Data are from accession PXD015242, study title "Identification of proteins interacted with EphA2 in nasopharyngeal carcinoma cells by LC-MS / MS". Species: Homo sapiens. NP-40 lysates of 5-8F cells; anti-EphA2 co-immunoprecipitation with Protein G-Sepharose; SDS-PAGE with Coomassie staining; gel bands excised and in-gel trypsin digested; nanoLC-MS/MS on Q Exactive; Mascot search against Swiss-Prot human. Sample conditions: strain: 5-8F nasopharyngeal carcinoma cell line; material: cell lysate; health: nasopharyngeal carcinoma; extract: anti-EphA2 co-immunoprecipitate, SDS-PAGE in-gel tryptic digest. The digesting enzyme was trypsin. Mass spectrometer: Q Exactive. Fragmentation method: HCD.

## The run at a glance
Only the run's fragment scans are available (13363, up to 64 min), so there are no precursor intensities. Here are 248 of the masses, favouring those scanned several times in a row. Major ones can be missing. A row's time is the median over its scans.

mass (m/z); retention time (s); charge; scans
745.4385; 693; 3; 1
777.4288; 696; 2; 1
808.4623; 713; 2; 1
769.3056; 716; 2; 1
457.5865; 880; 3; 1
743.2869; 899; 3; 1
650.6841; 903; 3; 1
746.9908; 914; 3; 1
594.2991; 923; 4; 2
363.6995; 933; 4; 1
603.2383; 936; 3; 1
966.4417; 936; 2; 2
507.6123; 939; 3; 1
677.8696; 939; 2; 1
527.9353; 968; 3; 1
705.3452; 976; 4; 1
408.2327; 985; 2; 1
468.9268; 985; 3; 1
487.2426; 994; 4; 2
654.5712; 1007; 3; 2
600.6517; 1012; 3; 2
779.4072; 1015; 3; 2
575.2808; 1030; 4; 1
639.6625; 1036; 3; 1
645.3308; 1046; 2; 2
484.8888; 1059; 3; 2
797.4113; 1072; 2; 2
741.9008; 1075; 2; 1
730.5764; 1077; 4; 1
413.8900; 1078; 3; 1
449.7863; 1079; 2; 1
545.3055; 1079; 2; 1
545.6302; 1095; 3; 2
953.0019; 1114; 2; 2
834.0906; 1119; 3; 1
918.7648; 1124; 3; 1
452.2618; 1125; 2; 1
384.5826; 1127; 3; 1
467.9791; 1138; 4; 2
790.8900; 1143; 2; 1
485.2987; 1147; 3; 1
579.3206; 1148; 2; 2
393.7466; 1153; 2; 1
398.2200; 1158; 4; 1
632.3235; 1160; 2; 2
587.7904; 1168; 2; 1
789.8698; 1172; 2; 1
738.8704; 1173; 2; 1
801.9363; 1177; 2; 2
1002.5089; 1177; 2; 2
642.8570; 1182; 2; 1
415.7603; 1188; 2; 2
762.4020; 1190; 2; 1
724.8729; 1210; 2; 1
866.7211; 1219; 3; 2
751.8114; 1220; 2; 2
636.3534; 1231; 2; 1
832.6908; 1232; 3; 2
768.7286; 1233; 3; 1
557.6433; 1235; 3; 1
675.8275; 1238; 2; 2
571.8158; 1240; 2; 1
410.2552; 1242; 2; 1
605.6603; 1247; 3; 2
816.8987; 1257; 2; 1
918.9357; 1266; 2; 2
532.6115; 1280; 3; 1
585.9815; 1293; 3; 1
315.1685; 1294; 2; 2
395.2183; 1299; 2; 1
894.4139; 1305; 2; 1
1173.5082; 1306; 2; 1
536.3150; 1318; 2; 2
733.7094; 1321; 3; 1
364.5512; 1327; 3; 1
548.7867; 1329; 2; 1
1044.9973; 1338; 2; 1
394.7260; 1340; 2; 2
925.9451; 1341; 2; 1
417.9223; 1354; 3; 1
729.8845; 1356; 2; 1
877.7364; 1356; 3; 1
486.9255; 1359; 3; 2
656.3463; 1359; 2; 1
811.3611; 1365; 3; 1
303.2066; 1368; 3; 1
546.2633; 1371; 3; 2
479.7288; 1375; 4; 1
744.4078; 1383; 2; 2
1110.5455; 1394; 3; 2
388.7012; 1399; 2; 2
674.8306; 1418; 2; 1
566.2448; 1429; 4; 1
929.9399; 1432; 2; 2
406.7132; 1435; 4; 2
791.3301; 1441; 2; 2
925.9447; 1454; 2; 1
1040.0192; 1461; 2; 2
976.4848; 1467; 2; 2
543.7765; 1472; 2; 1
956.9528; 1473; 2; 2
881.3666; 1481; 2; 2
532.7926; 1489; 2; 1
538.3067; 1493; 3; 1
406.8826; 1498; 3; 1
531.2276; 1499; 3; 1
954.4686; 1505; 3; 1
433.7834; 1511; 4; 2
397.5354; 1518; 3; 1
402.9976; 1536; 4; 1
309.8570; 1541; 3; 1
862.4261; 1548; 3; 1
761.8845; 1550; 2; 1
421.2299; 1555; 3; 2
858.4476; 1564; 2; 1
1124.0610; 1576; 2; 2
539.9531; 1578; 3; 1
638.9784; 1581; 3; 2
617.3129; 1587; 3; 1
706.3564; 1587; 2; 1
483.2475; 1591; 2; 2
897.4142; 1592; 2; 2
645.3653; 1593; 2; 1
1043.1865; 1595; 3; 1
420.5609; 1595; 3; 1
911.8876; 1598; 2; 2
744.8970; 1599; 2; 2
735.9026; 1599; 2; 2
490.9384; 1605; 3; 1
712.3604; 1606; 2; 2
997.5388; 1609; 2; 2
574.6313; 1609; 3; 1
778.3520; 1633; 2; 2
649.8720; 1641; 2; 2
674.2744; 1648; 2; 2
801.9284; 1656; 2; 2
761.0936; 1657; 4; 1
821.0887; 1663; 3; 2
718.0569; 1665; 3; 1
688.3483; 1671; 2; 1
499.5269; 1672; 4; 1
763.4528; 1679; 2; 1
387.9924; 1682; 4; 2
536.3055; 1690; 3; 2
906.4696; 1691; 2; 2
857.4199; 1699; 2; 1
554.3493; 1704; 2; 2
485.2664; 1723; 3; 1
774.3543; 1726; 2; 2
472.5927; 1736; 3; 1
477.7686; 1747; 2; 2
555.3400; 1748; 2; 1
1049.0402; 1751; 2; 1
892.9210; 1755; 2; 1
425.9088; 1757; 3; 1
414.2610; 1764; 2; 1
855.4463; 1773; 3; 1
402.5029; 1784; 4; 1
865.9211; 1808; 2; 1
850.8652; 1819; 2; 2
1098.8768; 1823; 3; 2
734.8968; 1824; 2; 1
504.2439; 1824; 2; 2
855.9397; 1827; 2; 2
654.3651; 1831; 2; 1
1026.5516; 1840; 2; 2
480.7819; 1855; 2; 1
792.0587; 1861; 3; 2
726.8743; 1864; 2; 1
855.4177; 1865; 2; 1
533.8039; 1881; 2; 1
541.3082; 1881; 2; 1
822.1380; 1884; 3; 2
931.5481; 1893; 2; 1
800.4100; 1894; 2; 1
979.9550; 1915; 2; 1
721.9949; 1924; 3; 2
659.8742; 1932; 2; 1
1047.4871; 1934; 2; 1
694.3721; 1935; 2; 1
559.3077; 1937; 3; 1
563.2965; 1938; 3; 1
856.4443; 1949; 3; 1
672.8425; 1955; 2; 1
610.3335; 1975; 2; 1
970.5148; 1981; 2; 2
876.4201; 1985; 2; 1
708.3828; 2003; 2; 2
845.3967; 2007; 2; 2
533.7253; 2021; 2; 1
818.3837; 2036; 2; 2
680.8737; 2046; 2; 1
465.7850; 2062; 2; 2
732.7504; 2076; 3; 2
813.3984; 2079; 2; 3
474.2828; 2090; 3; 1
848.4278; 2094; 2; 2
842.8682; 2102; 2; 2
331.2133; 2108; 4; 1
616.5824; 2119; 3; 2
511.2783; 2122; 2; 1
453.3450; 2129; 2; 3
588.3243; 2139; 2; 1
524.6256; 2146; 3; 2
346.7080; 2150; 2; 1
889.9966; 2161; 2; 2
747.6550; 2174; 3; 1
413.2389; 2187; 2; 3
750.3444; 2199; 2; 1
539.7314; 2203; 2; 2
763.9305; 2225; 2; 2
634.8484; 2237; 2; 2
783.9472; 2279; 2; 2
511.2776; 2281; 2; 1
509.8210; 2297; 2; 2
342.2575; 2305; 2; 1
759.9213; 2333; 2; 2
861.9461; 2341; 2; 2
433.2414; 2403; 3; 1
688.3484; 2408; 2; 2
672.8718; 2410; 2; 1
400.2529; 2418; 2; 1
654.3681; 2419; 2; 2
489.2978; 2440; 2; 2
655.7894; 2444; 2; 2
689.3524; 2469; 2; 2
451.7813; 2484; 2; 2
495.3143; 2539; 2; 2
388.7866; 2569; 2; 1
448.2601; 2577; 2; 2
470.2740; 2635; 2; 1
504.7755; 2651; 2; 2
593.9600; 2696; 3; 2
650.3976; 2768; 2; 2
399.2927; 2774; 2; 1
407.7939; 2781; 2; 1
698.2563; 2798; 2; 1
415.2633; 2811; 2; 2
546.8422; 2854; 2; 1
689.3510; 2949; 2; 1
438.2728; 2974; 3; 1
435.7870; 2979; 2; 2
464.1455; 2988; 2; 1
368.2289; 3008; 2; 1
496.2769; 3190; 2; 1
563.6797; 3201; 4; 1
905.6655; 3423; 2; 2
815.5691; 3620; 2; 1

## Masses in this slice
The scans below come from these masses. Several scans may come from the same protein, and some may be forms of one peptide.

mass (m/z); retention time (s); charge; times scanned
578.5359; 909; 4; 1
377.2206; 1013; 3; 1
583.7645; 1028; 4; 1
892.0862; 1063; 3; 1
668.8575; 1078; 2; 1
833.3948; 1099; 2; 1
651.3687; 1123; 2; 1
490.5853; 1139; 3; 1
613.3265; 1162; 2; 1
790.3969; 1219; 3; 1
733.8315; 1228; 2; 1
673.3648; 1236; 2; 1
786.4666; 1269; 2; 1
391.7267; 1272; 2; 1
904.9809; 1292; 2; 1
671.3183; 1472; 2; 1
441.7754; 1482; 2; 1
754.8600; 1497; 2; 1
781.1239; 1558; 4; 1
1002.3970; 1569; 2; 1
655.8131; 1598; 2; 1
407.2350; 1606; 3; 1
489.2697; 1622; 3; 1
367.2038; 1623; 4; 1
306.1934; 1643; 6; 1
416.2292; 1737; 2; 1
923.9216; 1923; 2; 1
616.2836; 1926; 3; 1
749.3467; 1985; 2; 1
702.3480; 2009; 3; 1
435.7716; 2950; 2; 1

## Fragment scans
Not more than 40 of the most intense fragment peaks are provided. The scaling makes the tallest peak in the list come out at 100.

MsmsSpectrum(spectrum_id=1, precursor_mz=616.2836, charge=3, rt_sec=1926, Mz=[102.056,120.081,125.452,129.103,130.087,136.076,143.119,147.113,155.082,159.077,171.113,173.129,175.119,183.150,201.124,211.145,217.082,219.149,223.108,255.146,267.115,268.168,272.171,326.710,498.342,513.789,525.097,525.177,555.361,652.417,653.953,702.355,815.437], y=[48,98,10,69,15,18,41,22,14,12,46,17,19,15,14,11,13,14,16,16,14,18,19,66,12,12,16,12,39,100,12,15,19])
Identified fragments: {"y1 +R": 175.119, "y2 +P": 272.171, "y4 +II": 498.342, "y5 +G": 555.361, "y6 +P": 652.417, "y6++": 326.710, "y2-NH3": 255.146, "a2": 223.108, "internal GI-CO": 143.119, "internal PG": 155.082, "internal GI": 171.113, "internal IP-CO": 183.150, "internal IP": 211.145, "internal SE": 217.082, "internal PGI": 268.168, "imm(E)": 102.056, "imm(F)": 120.081, "imm(Y)": 136.076}
Best match: SYTM(ox)M(ox)GFSEEPGIIPR [strong]
From: Kinesin-like protein KIF14 (KIF14, Q15058)

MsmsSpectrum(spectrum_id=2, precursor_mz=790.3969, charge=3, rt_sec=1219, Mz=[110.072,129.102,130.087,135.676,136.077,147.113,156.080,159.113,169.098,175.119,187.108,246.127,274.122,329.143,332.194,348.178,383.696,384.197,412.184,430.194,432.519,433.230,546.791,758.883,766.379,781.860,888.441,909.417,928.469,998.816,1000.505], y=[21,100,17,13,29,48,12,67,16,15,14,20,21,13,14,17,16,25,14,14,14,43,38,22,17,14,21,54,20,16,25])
Identified fragments: {"y1 +K": 147.113, "y8": 928.469, "b2 +SV": 187.108, "b6++": 348.178, "b7 +A": 766.379, "b7++": 383.696, "b8++ +V": 433.230, "b10++ +IN": 546.791, "y1-H2O": 129.102, "y1-NH3": 130.087, "b2-H2O": 169.098, "a2": 159.113, "imm(H)": 110.072, "imm(Y)": 136.077}
Best match: SVDKQHAVINYDASTDEHLVK [strong]
From: Centrosomal protein of 170 kDa (CEP170, Q5SW79)

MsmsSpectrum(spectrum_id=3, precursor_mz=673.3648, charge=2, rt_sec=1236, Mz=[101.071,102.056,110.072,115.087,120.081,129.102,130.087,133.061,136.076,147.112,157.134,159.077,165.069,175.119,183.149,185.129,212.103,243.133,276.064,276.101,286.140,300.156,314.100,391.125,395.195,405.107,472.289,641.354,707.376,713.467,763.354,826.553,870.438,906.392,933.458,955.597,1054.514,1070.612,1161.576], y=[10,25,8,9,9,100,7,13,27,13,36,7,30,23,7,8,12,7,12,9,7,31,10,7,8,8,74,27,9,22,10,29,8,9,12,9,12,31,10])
Identified fragments: {"y1 +R": 175.119, "y4 +PIS": 472.289, "y6 +LK": 713.467, "y7 +L": 826.553, "y8 +E": 955.597, "y9 +D": 1070.612, "b2 +M(ox)Q": 276.101, "b3 +D": 391.125, "b2-CH4SO": 212.103, "imm(Q)": 101.071, "imm(E)": 102.056}
Best match: M(ox)QDELLKPISR [very strong]
From: Little elongation complex subunit 2 (ICE2, Q659A1)

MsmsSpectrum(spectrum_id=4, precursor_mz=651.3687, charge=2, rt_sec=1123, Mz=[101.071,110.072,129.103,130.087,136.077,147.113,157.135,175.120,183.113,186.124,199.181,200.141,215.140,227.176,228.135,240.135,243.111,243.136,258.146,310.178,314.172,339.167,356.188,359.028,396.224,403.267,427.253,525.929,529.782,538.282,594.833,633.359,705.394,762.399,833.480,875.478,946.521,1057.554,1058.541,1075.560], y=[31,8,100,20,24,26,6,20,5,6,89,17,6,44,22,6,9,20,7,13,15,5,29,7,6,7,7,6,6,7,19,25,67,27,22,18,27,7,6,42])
Identified fragments: {"y1 +K": 147.113, "y3 +KQ": 403.267, "y5 +TE": 633.359, "y6 +E": 762.399, "y7 +L": 875.478, "y8 +A": 946.521, "y9 +E": 1075.560, "y9++": 538.282, "y10++ +L": 594.833, "b2 +IL": 227.176, "b4 +EA": 427.253, "y1-H2O": 129.103, "y1-NH3": 130.087, "y2-NH3": 258.146, "y9-H2O": 1057.554, "y9-NH3": 1058.541, "y9-NH3++": 529.782, "a2": 199.181, "internal LE-CO": 215.140, "internal LE": 243.136, "internal LEA": 314.172, "imm(Q)": 101.071}
Best match: ILEALETEKQK [very strong]
From: Kinesin-like protein KIF14 (KIF14, Q15058)

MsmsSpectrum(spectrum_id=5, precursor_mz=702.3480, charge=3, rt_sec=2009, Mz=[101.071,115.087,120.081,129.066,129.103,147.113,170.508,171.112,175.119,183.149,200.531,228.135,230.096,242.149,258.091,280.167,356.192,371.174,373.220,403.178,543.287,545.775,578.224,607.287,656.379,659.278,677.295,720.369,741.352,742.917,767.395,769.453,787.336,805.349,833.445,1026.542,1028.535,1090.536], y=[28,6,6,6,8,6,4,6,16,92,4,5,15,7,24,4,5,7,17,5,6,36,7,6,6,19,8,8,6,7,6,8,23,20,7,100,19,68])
Identified fragments: {"y1 +R": 175.119, "y3 +PT": 373.220, "y5 +SM(ox)": 607.287, "y6 +L": 720.369, "y7 +L": 833.445, "y9 +PC(cam)": 1090.536, "y9++": 545.775, "b6": 578.224, "b7 +V": 677.295, "b8 +Q": 805.349, "y3-NH3": 356.192, "y5-CH4SO": 543.287, "y7-CH4SO": 769.453, "y9-CH4SO": 1026.542, "b7-H2O": 659.278, "b8-CH4SO": 741.352, "b8-H2O": 787.336, "internal IPC(cam)": 371.174, "imm(Q)": 101.071}
Best match: GSQM(ox)GTVQPIPC(cam)LLSM(ox)PTR [very strong]
From: Constitutive coactivator of PPAR-gamma-like protein 1 (FAM120A, Q9NZB2)

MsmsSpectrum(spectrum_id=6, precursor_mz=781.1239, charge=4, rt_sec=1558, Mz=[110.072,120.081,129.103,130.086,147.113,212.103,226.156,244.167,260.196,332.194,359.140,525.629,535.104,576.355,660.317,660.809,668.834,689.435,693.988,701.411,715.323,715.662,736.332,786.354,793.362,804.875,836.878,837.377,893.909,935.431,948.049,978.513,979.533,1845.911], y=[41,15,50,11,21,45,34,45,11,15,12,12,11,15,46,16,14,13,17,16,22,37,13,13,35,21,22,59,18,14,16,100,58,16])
Identified fragments: {"y1 +K": 147.113, "y2 +L": 260.196, "y12++": 736.332, "y13++ +N": 793.362, "y14++ +S": 836.878, "y18+++": 715.323, "b2 +KP": 226.156, "b6": 576.355, "b7 +L": 689.435, "b10 +SSD": 978.513, "b13++ +PNM(ox)": 668.834, "y1-H2O": 129.103, "y1-NH3": 130.086, "y14-CH4SO++": 804.875, "b13-NH3++": 660.317, "internal PN": 212.103, "internal PNM(ox)": 359.140, "imm(H)": 110.072, "imm(F)": 120.081, "y18+++ isotope": 715.662}
Best match: KPGPPVLSSDPNM(ox)LSNEEAGHHFEQM(ox)LK [strong]
From: Nuclear pore complex protein Nup155 (NUP155, O75694)

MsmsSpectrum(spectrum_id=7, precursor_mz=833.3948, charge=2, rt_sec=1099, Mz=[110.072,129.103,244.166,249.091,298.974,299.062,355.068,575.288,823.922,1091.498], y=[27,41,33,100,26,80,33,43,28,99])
Identified fragments: {"y11": 1091.498, "b2 +M(ox)T": 249.091, "b5 +LNV": 575.288, "y1-H2O": 129.103}
Best match: M(ox)TLNVGGETENNGVSK [weak]
From: Kinesin-like protein KIF14 (KIF14, Q15058), if the peptide is right

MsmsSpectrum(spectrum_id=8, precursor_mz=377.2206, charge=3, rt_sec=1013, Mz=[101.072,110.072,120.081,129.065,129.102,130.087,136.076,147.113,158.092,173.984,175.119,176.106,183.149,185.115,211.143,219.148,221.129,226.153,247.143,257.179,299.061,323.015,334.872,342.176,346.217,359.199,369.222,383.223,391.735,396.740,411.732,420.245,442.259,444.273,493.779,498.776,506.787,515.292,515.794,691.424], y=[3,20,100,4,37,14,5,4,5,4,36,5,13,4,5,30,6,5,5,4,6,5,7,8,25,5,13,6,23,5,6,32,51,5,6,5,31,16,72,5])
Identified fragments: {"y1 +R": 175.119, "y3 +PS": 359.199, "y5 +GV": 515.292, "y7++ +PR(me)": 391.735, "y8++ +T": 442.259, "y9++ +F": 515.794, "b2 +VF": 247.143, "y1-NH3": 158.092, "y3-NH3": 342.176, "y4-NH3++": 221.129, "y7-NH3++": 383.223, "y9-H2O++": 506.787, "a2": 219.148, "internal TPR(me)": 369.222, "imm(F)": 120.081}
Best match: VFTPR(me)GVPSR [strong]
From: Protein PRRC2A (PRRC2A, P48634)

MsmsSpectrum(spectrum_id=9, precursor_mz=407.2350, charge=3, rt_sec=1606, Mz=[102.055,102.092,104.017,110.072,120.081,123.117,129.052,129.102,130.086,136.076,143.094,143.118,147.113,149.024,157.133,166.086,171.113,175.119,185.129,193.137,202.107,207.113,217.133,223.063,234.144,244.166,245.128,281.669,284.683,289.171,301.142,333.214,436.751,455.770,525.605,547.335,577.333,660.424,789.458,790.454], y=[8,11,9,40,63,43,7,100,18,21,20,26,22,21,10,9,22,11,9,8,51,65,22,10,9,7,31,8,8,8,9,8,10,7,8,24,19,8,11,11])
Identified fragments: {"y1 +K": 147.113, "y2 +P": 244.166, "y4 +FR": 547.335, "y5 +L": 660.424, "y6 +E": 789.458, "b2 +IA": 185.129, "y1-H2O": 129.102, "y1-NH3": 130.086, "a2": 157.133, "imm(E)": 102.055, "imm(F)": 120.081}
Best match: IAVM(ox)ELFRPK [very strong]
From: DNA damage-binding protein 1 (DDB1, Q16531)

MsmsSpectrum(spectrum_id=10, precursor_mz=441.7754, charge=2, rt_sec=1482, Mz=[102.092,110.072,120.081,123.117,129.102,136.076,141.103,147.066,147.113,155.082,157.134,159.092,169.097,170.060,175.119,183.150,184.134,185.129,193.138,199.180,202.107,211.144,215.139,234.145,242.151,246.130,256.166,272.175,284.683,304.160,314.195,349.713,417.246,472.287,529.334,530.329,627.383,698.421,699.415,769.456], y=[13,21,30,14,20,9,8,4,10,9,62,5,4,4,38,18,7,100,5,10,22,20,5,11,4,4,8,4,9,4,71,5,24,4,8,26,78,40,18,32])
Identified fragments: {"y1 +R": 175.119, "y2 +E": 304.160, "y3 +L": 417.246, "y4 +L": 530.329, "y5 +P": 627.383, "y5++": 314.195, "y6 +A": 698.421, "y6++": 349.713, "y7 +A": 769.456, "b2 +LA": 185.129, "b3 +A": 256.166, "a2": 157.134, "internal AP-CO": 141.103, "internal AP": 169.097, "internal PL-CO": 183.150, "internal PL": 211.144}
Best match: LAAPLLER [very strong]
From: Kinesin-like protein KIF14 (KIF14, Q15058)

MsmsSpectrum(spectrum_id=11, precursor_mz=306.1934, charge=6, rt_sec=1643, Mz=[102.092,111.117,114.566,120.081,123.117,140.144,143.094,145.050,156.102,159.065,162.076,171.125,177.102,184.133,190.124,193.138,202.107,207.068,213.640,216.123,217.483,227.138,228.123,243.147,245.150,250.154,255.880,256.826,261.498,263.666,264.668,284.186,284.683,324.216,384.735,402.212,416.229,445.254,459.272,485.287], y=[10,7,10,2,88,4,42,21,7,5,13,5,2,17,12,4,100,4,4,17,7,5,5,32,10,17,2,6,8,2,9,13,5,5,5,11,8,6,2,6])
Identified fragments: no ion series assigned
Best match: no peptide assigned

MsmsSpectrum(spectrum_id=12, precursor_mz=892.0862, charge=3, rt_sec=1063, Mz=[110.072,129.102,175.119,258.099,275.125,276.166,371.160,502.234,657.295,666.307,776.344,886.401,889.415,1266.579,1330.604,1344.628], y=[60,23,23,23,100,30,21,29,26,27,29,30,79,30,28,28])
Identified fragments: {"y1 +R": 175.119, "y2 +T": 276.166, "y11": 1330.604, "b2 +HH": 275.125, "b7": 776.344, "b8 +I": 889.415, "b9++ +N": 502.234, "b12 +LNN": 1344.628, "y11-NH3++": 657.295, "b3-H2O": 371.160, "p-NH3+++": 886.401, "imm(H)": 110.072}
Best match: HHNQSTAINLNNPESQSM(ox)HLETR [strong]
From: Eukaryotic translation initiation factor 3 subunit A (EIF3A, Q14152)

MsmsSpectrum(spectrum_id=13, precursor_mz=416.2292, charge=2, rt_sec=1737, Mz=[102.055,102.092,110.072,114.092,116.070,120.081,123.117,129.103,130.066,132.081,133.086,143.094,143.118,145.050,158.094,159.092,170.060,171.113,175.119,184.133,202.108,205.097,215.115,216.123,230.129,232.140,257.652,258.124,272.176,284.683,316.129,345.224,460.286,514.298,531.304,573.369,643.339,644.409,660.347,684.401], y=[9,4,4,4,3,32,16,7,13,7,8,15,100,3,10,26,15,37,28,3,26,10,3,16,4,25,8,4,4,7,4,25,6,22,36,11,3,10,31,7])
Identified fragments: no ion series assigned
Best match: no reliable match

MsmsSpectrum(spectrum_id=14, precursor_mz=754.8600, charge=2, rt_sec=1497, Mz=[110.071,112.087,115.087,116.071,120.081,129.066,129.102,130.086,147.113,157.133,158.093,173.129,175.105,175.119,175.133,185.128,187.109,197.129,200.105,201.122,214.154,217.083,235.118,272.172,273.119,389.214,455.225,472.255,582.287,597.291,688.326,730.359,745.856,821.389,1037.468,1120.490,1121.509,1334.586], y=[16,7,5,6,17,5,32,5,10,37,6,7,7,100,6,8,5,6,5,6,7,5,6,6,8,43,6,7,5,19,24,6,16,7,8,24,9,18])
Identified fragments: {"y1 +R": 175.119, "y3 +VD": 389.214, "y6 +PSD": 688.326, "y8 +WY": 1037.468, "y9++ +R": 597.291, "b2 +LS": 201.122, "b4 +DR": 472.255, "b6 +WY": 821.389, "b9 +PSD": 1120.490, "b11 +VD": 1334.586, "y1-NH3": 158.093, "y2-NH3": 273.119, "b4-NH3": 455.225, "a2": 173.129, "p-H2O++": 745.856, "imm(R-NH3)": 112.087}
Best match: LSDRWYPSDVDR [very strong]
From: YLP motif-containing protein 1 (YLPM1, P49750)

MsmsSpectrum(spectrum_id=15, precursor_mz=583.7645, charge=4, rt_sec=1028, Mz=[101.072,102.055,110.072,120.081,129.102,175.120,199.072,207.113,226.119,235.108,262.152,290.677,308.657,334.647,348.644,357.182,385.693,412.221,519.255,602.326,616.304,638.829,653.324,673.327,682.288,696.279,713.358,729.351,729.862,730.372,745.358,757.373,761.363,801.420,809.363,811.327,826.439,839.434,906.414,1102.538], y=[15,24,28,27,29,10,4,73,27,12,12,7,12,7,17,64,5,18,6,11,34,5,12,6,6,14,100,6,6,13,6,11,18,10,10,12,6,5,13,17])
Identified fragments: {"y1 +R": 175.120, "y2 +S": 262.152, "y4 +QE": 519.255, "y5 +P": 616.304, "y5++": 308.657, "y6 +P": 713.358, "y6++": 357.182, "y7 +L": 826.439, "y13++": 761.363, "b6": 682.288, "b7 +E": 811.327, "internal PQ": 226.119, "internal PQM(ox)ADH": 696.279, "imm(Q)": 101.072, "imm(E)": 102.055, "imm(H)": 110.072, "imm(F)": 120.081}
Best match: M(ox)KDFGSEPQM(ox)ADHLPPQESR [strong]
From: YLP motif-containing protein 1 (YLPM1, P49750)

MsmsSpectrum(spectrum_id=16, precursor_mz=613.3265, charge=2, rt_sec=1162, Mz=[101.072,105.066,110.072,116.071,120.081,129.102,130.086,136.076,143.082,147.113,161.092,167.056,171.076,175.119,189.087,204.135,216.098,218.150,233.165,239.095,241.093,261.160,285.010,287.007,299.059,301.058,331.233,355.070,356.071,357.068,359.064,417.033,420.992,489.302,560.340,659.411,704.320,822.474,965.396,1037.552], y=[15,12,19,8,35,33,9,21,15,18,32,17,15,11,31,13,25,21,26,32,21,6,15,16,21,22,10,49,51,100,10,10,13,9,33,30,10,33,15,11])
Identified fragments: {"y1 +K": 147.113, "y2 +A": 218.150, "y3 +I": 331.233, "y5 +SA": 489.302, "y6 +A": 560.340, "y7 +V": 659.411, "y8 +Y": 822.474, "y10 +SQ": 1037.552, "b2 +TS": 189.087, "y1-H2O": 129.102, "y1-NH3": 130.086, "b2-H2O": 171.076, "a2": 161.092, "imm(Q)": 101.072, "imm(Y)": 136.076}
Best match: TSSQYVASAIAK [very strong]
From: Protein cordon-bleu (COBL, O75128)

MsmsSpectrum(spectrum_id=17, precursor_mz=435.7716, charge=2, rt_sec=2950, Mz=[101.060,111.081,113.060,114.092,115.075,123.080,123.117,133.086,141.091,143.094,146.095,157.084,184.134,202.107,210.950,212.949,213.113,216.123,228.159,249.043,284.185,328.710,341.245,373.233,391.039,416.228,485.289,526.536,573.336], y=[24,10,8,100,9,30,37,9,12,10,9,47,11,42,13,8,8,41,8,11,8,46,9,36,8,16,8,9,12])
Identified fragments: no ion series assigned
Best match: unknown

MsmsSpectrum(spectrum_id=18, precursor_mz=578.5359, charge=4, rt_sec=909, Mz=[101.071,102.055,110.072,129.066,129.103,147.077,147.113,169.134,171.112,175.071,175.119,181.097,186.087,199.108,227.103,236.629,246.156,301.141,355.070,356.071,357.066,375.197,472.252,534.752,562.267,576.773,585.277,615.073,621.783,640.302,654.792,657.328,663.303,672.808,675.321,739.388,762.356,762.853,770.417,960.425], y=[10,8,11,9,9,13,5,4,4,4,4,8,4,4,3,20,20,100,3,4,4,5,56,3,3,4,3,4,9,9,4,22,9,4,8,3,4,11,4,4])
Identified fragments: {"y1 +R": 175.119, "y2 +A": 246.156, "y3 +E": 375.197, "y4 +P": 472.252, "y4++": 236.629, "y6 +GQ": 657.328, "y7 +L": 770.417, "b2 +SS": 175.071, "b9": 960.425, "b12++ +PGQ": 621.783, "y6-NH3": 640.302, "b13-H2O++": 663.303, "b15-H2O++": 762.356, "a2": 147.077, "internal LG": 171.112, "internal TP-H2O": 181.097, "internal GQ": 186.087, "internal TP": 199.108, "internal PE": 227.103, "imm(Q)": 101.071, "imm(E)": 102.055, "imm(H)": 110.072}
Best match: SSPVNNHHSPGQTPTLGQPEAR [strong]
From: Centrosomal protein of 170 kDa (CEP170, Q5SW79) (or a close relative)

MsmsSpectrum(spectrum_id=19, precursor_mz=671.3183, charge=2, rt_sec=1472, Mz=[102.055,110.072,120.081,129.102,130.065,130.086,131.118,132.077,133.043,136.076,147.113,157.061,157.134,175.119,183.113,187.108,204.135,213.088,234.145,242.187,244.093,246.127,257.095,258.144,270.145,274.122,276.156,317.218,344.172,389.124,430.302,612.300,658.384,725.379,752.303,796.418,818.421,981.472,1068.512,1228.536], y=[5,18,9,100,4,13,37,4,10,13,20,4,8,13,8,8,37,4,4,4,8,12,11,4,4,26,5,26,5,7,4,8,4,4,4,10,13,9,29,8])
Identified fragments: {"y1 +K": 147.113, "y2 +G": 204.135, "y3 +L": 317.218, "y4 +I": 430.302, "y6 +NN": 658.384, "y7 +C(cam)": 818.421, "y8 +Y": 981.472, "y9 +S": 1068.512, "y10 +C(cam)": 1228.536, "b2 +IC(cam)": 274.122, "y1-H2O": 129.102, "y1-NH3": 130.086, "y2-NH3": 187.108, "a2": 246.127, "internal C(cam)NN": 389.124, "imm(C(cam))": 133.043, "imm(Y)": 136.076}
Best match: IC(cam)SYC(cam)NNILGK [very strong]
From: LIM domain only protein 7 (LMO7, Q8WWI1)

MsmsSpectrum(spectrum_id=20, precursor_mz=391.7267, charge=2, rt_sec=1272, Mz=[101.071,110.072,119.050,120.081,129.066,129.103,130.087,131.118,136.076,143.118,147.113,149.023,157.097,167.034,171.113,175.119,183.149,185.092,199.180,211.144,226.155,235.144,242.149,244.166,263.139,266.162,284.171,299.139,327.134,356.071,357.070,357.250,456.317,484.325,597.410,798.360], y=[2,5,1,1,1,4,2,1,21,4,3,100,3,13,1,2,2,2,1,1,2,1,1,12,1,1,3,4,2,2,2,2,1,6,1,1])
Identified fragments: {"y1 +K": 147.113, "y2 +P": 244.166, "y3 +I": 357.250, "y4 +V": 456.317, "b3 +(pyro)-QSQ": 327.134, "y1-H2O": 129.103, "y1-NH3": 130.087, "y2-H2O": 226.155, "imm(Q)": 101.071}
Best match: (pyro)-QSQVIPK [strong]
From: Glutamyl-tRNA(Gln) amidotransferase subunit B, mitochondrial (GATB, O75879)

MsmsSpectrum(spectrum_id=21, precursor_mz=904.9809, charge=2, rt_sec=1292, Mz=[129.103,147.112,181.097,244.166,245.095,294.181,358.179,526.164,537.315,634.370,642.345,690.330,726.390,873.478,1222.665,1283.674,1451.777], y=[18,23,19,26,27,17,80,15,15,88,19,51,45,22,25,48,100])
Identified fragments: {"y5": 537.315, "y6 +P": 634.370, "y12": 1283.674, "y12++": 642.345, "y14 +PA": 1451.777, "y14++": 726.390, "b2 +M(ox)P": 245.095, "b3 +L": 358.179, "b2-CH4SO": 181.097, "b3-CH4SO": 294.181}
Best match: M(ox)PLPAPSLSHQPPPAPR [strong]
From: YLP motif-containing protein 1 (YLPM1, P49750)

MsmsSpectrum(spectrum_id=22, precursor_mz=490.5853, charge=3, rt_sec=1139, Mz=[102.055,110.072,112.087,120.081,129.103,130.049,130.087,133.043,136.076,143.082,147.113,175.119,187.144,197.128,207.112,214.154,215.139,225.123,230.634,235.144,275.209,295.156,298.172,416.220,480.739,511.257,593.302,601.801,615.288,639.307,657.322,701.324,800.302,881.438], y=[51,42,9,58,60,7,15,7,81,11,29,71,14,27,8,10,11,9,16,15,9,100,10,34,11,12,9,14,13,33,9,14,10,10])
Identified fragments: {"y1 +R": 175.119, "y3++ +RE": 230.634, "y4++ +E": 295.156, "y6++ +IE": 416.220, "y7++ +E": 480.739, "y9++ +EL": 601.801, "b5": 639.307, "b7 +IE": 881.438, "y5-NH3": 701.324, "imm(E)": 102.055, "imm(R-NH3)": 112.087}
Best match: (pyro)-QRELEIEERER [very strong]
From: Eukaryotic translation initiation factor 3 subunit A (EIF3A, Q14152)

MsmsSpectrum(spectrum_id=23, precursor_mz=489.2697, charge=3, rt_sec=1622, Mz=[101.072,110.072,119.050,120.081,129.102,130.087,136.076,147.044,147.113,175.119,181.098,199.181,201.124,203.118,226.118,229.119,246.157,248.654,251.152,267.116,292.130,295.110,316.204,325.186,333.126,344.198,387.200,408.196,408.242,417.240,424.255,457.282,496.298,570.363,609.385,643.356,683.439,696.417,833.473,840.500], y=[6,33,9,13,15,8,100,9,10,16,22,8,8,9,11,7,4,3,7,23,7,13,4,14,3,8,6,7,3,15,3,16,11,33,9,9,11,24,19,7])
Identified fragments: {"y1 +R": 175.119, "y2 +A": 246.157, "y4 +HL": 496.298, "y4++": 248.654, "y5 +I": 609.385, "y6 +S": 696.417, "y7 +H": 833.473, "y7++": 417.240, "b2 +YQ": 292.130, "y11-NH3++": 643.356, "internal SI": 201.124, "internal DI": 229.119, "internal IH": 251.152, "imm(Q)": 101.072, "imm(H)": 110.072, "imm(Y)": 136.076}
Best match: YQDIIHSIHLAR [very strong]
From: Tyrosine-protein kinase BAZ1B (BAZ1B, Q9UIG0)

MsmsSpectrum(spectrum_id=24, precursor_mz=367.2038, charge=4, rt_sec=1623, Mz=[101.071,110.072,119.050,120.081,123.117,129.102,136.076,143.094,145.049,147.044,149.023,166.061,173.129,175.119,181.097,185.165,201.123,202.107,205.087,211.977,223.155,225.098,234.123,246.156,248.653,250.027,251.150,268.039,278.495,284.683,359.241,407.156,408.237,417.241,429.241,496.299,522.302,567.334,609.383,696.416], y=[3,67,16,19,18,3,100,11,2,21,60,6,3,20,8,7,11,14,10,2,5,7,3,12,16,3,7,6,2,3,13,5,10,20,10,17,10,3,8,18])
The same neutral mass as scan 23, in a different charge state and at about the same time. Shared peaks include scan 23's y1, y2, y4, y4++, y5, y6 and y7++.
Identified fragments: {"y1 +R": 175.119, "y2 +A": 246.156, "y3 +L": 359.241, "y4 +H": 496.299, "y4++": 248.653, "y5 +I": 609.383, "y6 +S": 696.416, "y7++ +H": 417.241, "y7+++": 278.495, "b3 +YQD": 407.156, "y7-H2O++": 408.237, "internal SI-CO": 173.129, "internal SI": 201.123, "internal IH-CO": 223.155, "internal HS": 225.098, "internal IH": 251.150, "imm(Q)": 101.071, "imm(H)": 110.072, "imm(Y)": 136.076}
Best match: YQDIIHSIHLAR [very strong]
From: Tyrosine-protein kinase BAZ1B (BAZ1B, Q9UIG0)

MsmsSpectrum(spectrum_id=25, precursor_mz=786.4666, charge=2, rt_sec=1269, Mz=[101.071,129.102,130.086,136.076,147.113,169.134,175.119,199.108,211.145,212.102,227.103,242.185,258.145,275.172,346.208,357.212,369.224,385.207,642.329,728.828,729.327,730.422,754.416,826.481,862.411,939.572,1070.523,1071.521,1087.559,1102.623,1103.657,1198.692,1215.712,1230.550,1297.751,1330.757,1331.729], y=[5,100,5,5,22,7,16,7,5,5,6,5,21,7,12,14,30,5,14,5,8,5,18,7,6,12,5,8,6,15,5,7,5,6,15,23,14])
Identified fragments: {"y1 +K": 147.113, "y2 +Q": 275.172, "y3 +A": 346.208, "y7": 826.481, "y8 +I": 939.572, "y9 +Y": 1102.623, "y10 +L": 1215.712, "y11 +D": 1330.757, "b2 +LK": 242.185, "b3 +D": 357.212, "b11": 1297.751, "y1-H2O": 129.102, "y1-NH3": 130.086, "y2-NH3": 258.145, "y10-NH3": 1198.692, "imm(Q)": 101.071, "imm(Y)": 136.076}
Best match: LKDLYIRPNIAQK [very strong]
From: FACT complex subunit SPT16 (SUPT16H, Q9Y5B9)

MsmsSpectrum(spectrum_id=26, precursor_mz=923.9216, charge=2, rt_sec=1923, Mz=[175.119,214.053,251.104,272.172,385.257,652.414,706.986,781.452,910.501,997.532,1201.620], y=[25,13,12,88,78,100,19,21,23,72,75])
Same neutral mass as scan 1, at another charge and at about the same time. Shared peaks include scan 1's y1, y2 and y6.
Identified fragments: {"y1 +R": 175.119, "y2 +P": 272.172, "y3 +I": 385.257, "y6 +PGI": 652.414, "y7 +E": 781.452, "y8 +E": 910.501, "y9 +S": 997.532, "y11 +GF": 1201.620, "b2 +SY": 251.104}
Best match: SYTM(ox)M(ox)GFSEEPGIIPR [very strong]
From: Kinesin-like protein KIF14 (KIF14, Q15058)

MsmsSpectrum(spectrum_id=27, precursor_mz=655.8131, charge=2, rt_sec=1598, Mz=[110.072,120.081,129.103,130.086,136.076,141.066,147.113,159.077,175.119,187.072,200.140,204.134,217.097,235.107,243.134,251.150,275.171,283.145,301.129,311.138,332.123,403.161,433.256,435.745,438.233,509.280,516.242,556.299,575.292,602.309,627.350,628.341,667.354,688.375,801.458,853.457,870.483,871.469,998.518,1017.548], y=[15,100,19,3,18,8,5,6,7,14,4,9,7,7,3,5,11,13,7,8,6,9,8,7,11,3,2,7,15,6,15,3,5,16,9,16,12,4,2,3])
Identified fragments: {"y1 +K": 147.113, "y2 +G": 204.134, "y4 +SF": 438.233, "y5 +A": 509.280, "y1-H2O": 129.103, "y1-NH3": 130.086, "imm(F)": 120.081}
Best match: KESEPGSSASFGK [strong]
From: mRNA-capping enzyme (RNGTT, O60942)

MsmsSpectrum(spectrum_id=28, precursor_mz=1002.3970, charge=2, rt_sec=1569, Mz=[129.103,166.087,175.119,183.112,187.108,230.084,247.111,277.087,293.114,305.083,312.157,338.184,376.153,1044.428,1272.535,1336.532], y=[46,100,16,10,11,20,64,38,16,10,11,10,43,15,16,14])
Identified fragments: {"y1 +R": 175.119, "y2 +Y": 338.184, "y8": 1044.428, "y10 +YE": 1336.532, "b2 +VM(ox)": 247.111, "b3 +E": 376.153, "y10-CH4SO": 1272.535, "b2-CH4SO": 183.112, "b3-CH4SO": 312.157}
Best match: VM(ox)EYEYEAEM(ox)EETYR [strong]
From: YLP motif-containing protein 1 (YLPM1, P49750)

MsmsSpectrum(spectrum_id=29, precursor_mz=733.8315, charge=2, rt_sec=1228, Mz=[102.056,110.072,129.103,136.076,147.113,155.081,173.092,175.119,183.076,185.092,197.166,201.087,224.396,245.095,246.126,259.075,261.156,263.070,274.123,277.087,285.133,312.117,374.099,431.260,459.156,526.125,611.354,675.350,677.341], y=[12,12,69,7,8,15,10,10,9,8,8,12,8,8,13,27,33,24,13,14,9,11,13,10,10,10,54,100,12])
Identified fragments: {"y1 +K": 147.113, "y2 +N": 261.156, "y4 +GL": 431.260, "y6 +PM(ox)": 675.350, "b2 +EA": 201.087, "y1-H2O": 129.103, "y6-CH4SO": 611.354, "b2-H2O": 183.076, "b3-H2O": 312.117, "b4-H2O": 459.156, "a1": 102.056, "a2": 173.092}
Best match: EAEM(ox)DSIPM(ox)GLNK [strong]
From: ATP-dependent RNA helicase DHX8 (DHX8, Q14562)

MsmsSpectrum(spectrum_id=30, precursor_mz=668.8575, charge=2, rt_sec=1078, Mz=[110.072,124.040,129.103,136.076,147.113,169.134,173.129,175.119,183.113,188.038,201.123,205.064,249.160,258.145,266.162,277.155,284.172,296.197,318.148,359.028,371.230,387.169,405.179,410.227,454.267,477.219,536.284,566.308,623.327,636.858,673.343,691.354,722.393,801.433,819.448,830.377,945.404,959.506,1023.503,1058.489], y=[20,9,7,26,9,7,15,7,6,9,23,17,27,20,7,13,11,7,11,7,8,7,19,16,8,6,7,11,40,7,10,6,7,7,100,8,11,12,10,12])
Identified fragments: {"y1 +K": 147.113, "y2 +H": 284.172, "y5 +PNA": 566.308, "y6 +G": 623.327, "y7 +V": 722.393, "y8 +P": 819.448, "y8++": 410.227, "y10 +GM(ox)": 1023.503, "b2 +IS": 201.123, "b4 +LG": 371.230, "y1-H2O": 129.103, "y2-H2O": 266.162, "y10-CH4SO": 959.506, "b2-H2O": 183.113, "b3-H2O": 296.197, "b5-CH4SO": 454.267, "a2": 173.129, "p-CH4SO++": 636.858, "internal GM(ox)": 205.064, "internal SLG": 258.145, "internal LGM(ox)": 318.148, "internal SLGM(ox)": 405.179, "internal PVGPNA": 536.284, "imm(H)": 110.072}
Best match: ISLGM(ox)PVGPNAHK [very strong]
From: Splicing factor 3B subunit 2 (SF3B2, Q13435)

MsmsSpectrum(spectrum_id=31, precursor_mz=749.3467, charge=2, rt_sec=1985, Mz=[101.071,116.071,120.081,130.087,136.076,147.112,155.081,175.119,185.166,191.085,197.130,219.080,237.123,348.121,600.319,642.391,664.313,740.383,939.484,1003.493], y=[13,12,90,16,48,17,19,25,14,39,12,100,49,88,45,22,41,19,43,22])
Identified fragments: {"y1 +K": 147.112, "y5": 664.313, "y8 +PLE": 1003.493, "b2 +M(ox)A": 219.080, "b3 +E": 348.121, "y1-NH3": 130.087, "y5-CH4SO": 600.319, "b2-CH4SO": 155.081, "a2": 191.085, "imm(F)": 120.081}
Best match: M(ox)AEFPLEPM(ox)LC(cam)K [strong]
From: ATP-dependent RNA helicase DHX8 (DHX8, Q14562)

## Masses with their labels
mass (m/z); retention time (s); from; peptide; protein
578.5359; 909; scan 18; SSPVNNHHSPGQTPTLGQPEAR; CEP170 (or a close relative)
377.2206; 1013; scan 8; VFTPR(me)GVPSR; PRRC2A
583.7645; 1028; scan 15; M(ox)KDFGSEPQM(ox)ADHLPPQESR; YLPM1
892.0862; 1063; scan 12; HHNQSTAINLNNPESQSM(ox)HLETR; EIF3A
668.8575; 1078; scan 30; ISLGM(ox)PVGPNAHK; SF3B2
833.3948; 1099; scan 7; M(ox)TLNVGGETENNGVSK (uncertain); KIF14, if the peptide is right
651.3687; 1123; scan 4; ILEALETEKQK; KIF14
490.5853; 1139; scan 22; (pyro)-QRELEIEERER; EIF3A
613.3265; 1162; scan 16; TSSQYVASAIAK; COBL
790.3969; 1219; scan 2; SVDKQHAVINYDASTDEHLVK; CEP170
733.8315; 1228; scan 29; EAEM(ox)DSIPM(ox)GLNK; DHX8
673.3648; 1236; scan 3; M(ox)QDELLKPISR; ICE2
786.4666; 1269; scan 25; LKDLYIRPNIAQK; SUPT16H
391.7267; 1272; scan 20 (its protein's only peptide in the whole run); (pyro)-QSQVIPK; GATB (rests on one peptide)
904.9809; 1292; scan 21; M(ox)PLPAPSLSHQPPPAPR; YLPM1
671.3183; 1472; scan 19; IC(cam)SYC(cam)NNILGK; LMO7
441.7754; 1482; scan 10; LAAPLLER; KIF14
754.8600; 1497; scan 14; LSDRWYPSDVDR; YLPM1
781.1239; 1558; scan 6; KPGPPVLSSDPNM(ox)LSNEEAGHHFEQM(ox)LK; NUP155
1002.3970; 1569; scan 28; VM(ox)EYEYEAEM(ox)EETYR; YLPM1
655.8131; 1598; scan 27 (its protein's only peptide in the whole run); KESEPGSSASFGK; RNGTT (rests on one peptide)
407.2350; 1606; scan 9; IAVM(ox)ELFRPK; DDB1
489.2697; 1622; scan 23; YQDIIHSIHLAR; BAZ1B
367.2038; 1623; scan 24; YQDIIHSIHLAR; BAZ1B
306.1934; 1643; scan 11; no label; -
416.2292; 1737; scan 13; no label; -
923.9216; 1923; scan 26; SYTM(ox)M(ox)GFSEEPGIIPR; KIF14
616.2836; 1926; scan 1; SYTM(ox)M(ox)GFSEEPGIIPR; KIF14
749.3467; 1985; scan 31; M(ox)AEFPLEPM(ox)LC(cam)K; DHX8
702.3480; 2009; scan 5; GSQM(ox)GTVQPIPC(cam)LLSM(ox)PTR; FAM120A
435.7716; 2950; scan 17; no label; -

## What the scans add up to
- Scans 1, 4, 10 and 26: 3 peptides of Kinesin-like protein KIF14 (KIF14, Q15058). These scans cover residues 427-434, 454-469 and 1050-1060 of its 1648 residues. Scan 7 may belong here too.
- Scans 2 and 18: 2 peptides of Centrosomal protein of 170 kDa (CEP170, Q5SW79). These scans cover residues 38-58 and 1521-1542 of its 1584 residues. 1 of the peptides could also come from a close relative.
- Scans 12 and 22: 2 peptides of Eukaryotic translation initiation factor 3 subunit A (EIF3A, Q14152). These scans cover residues 211-233 and 860-870 of its 1382 residues.
- Scans 14, 15, 21 and 28: 4 peptides of YLP motif-containing protein 1 (YLPM1, P49750). These scans cover residues 1401-1412, 1476-1495, 1793-1809 and 1896-1910 of its 2146 residues.
- Scans 29 and 31: 2 peptides of ATP-dependent RNA helicase DHX8 (DHX8, Q14562). These scans cover residues 495-507 and 980-991 of its 1220 residues.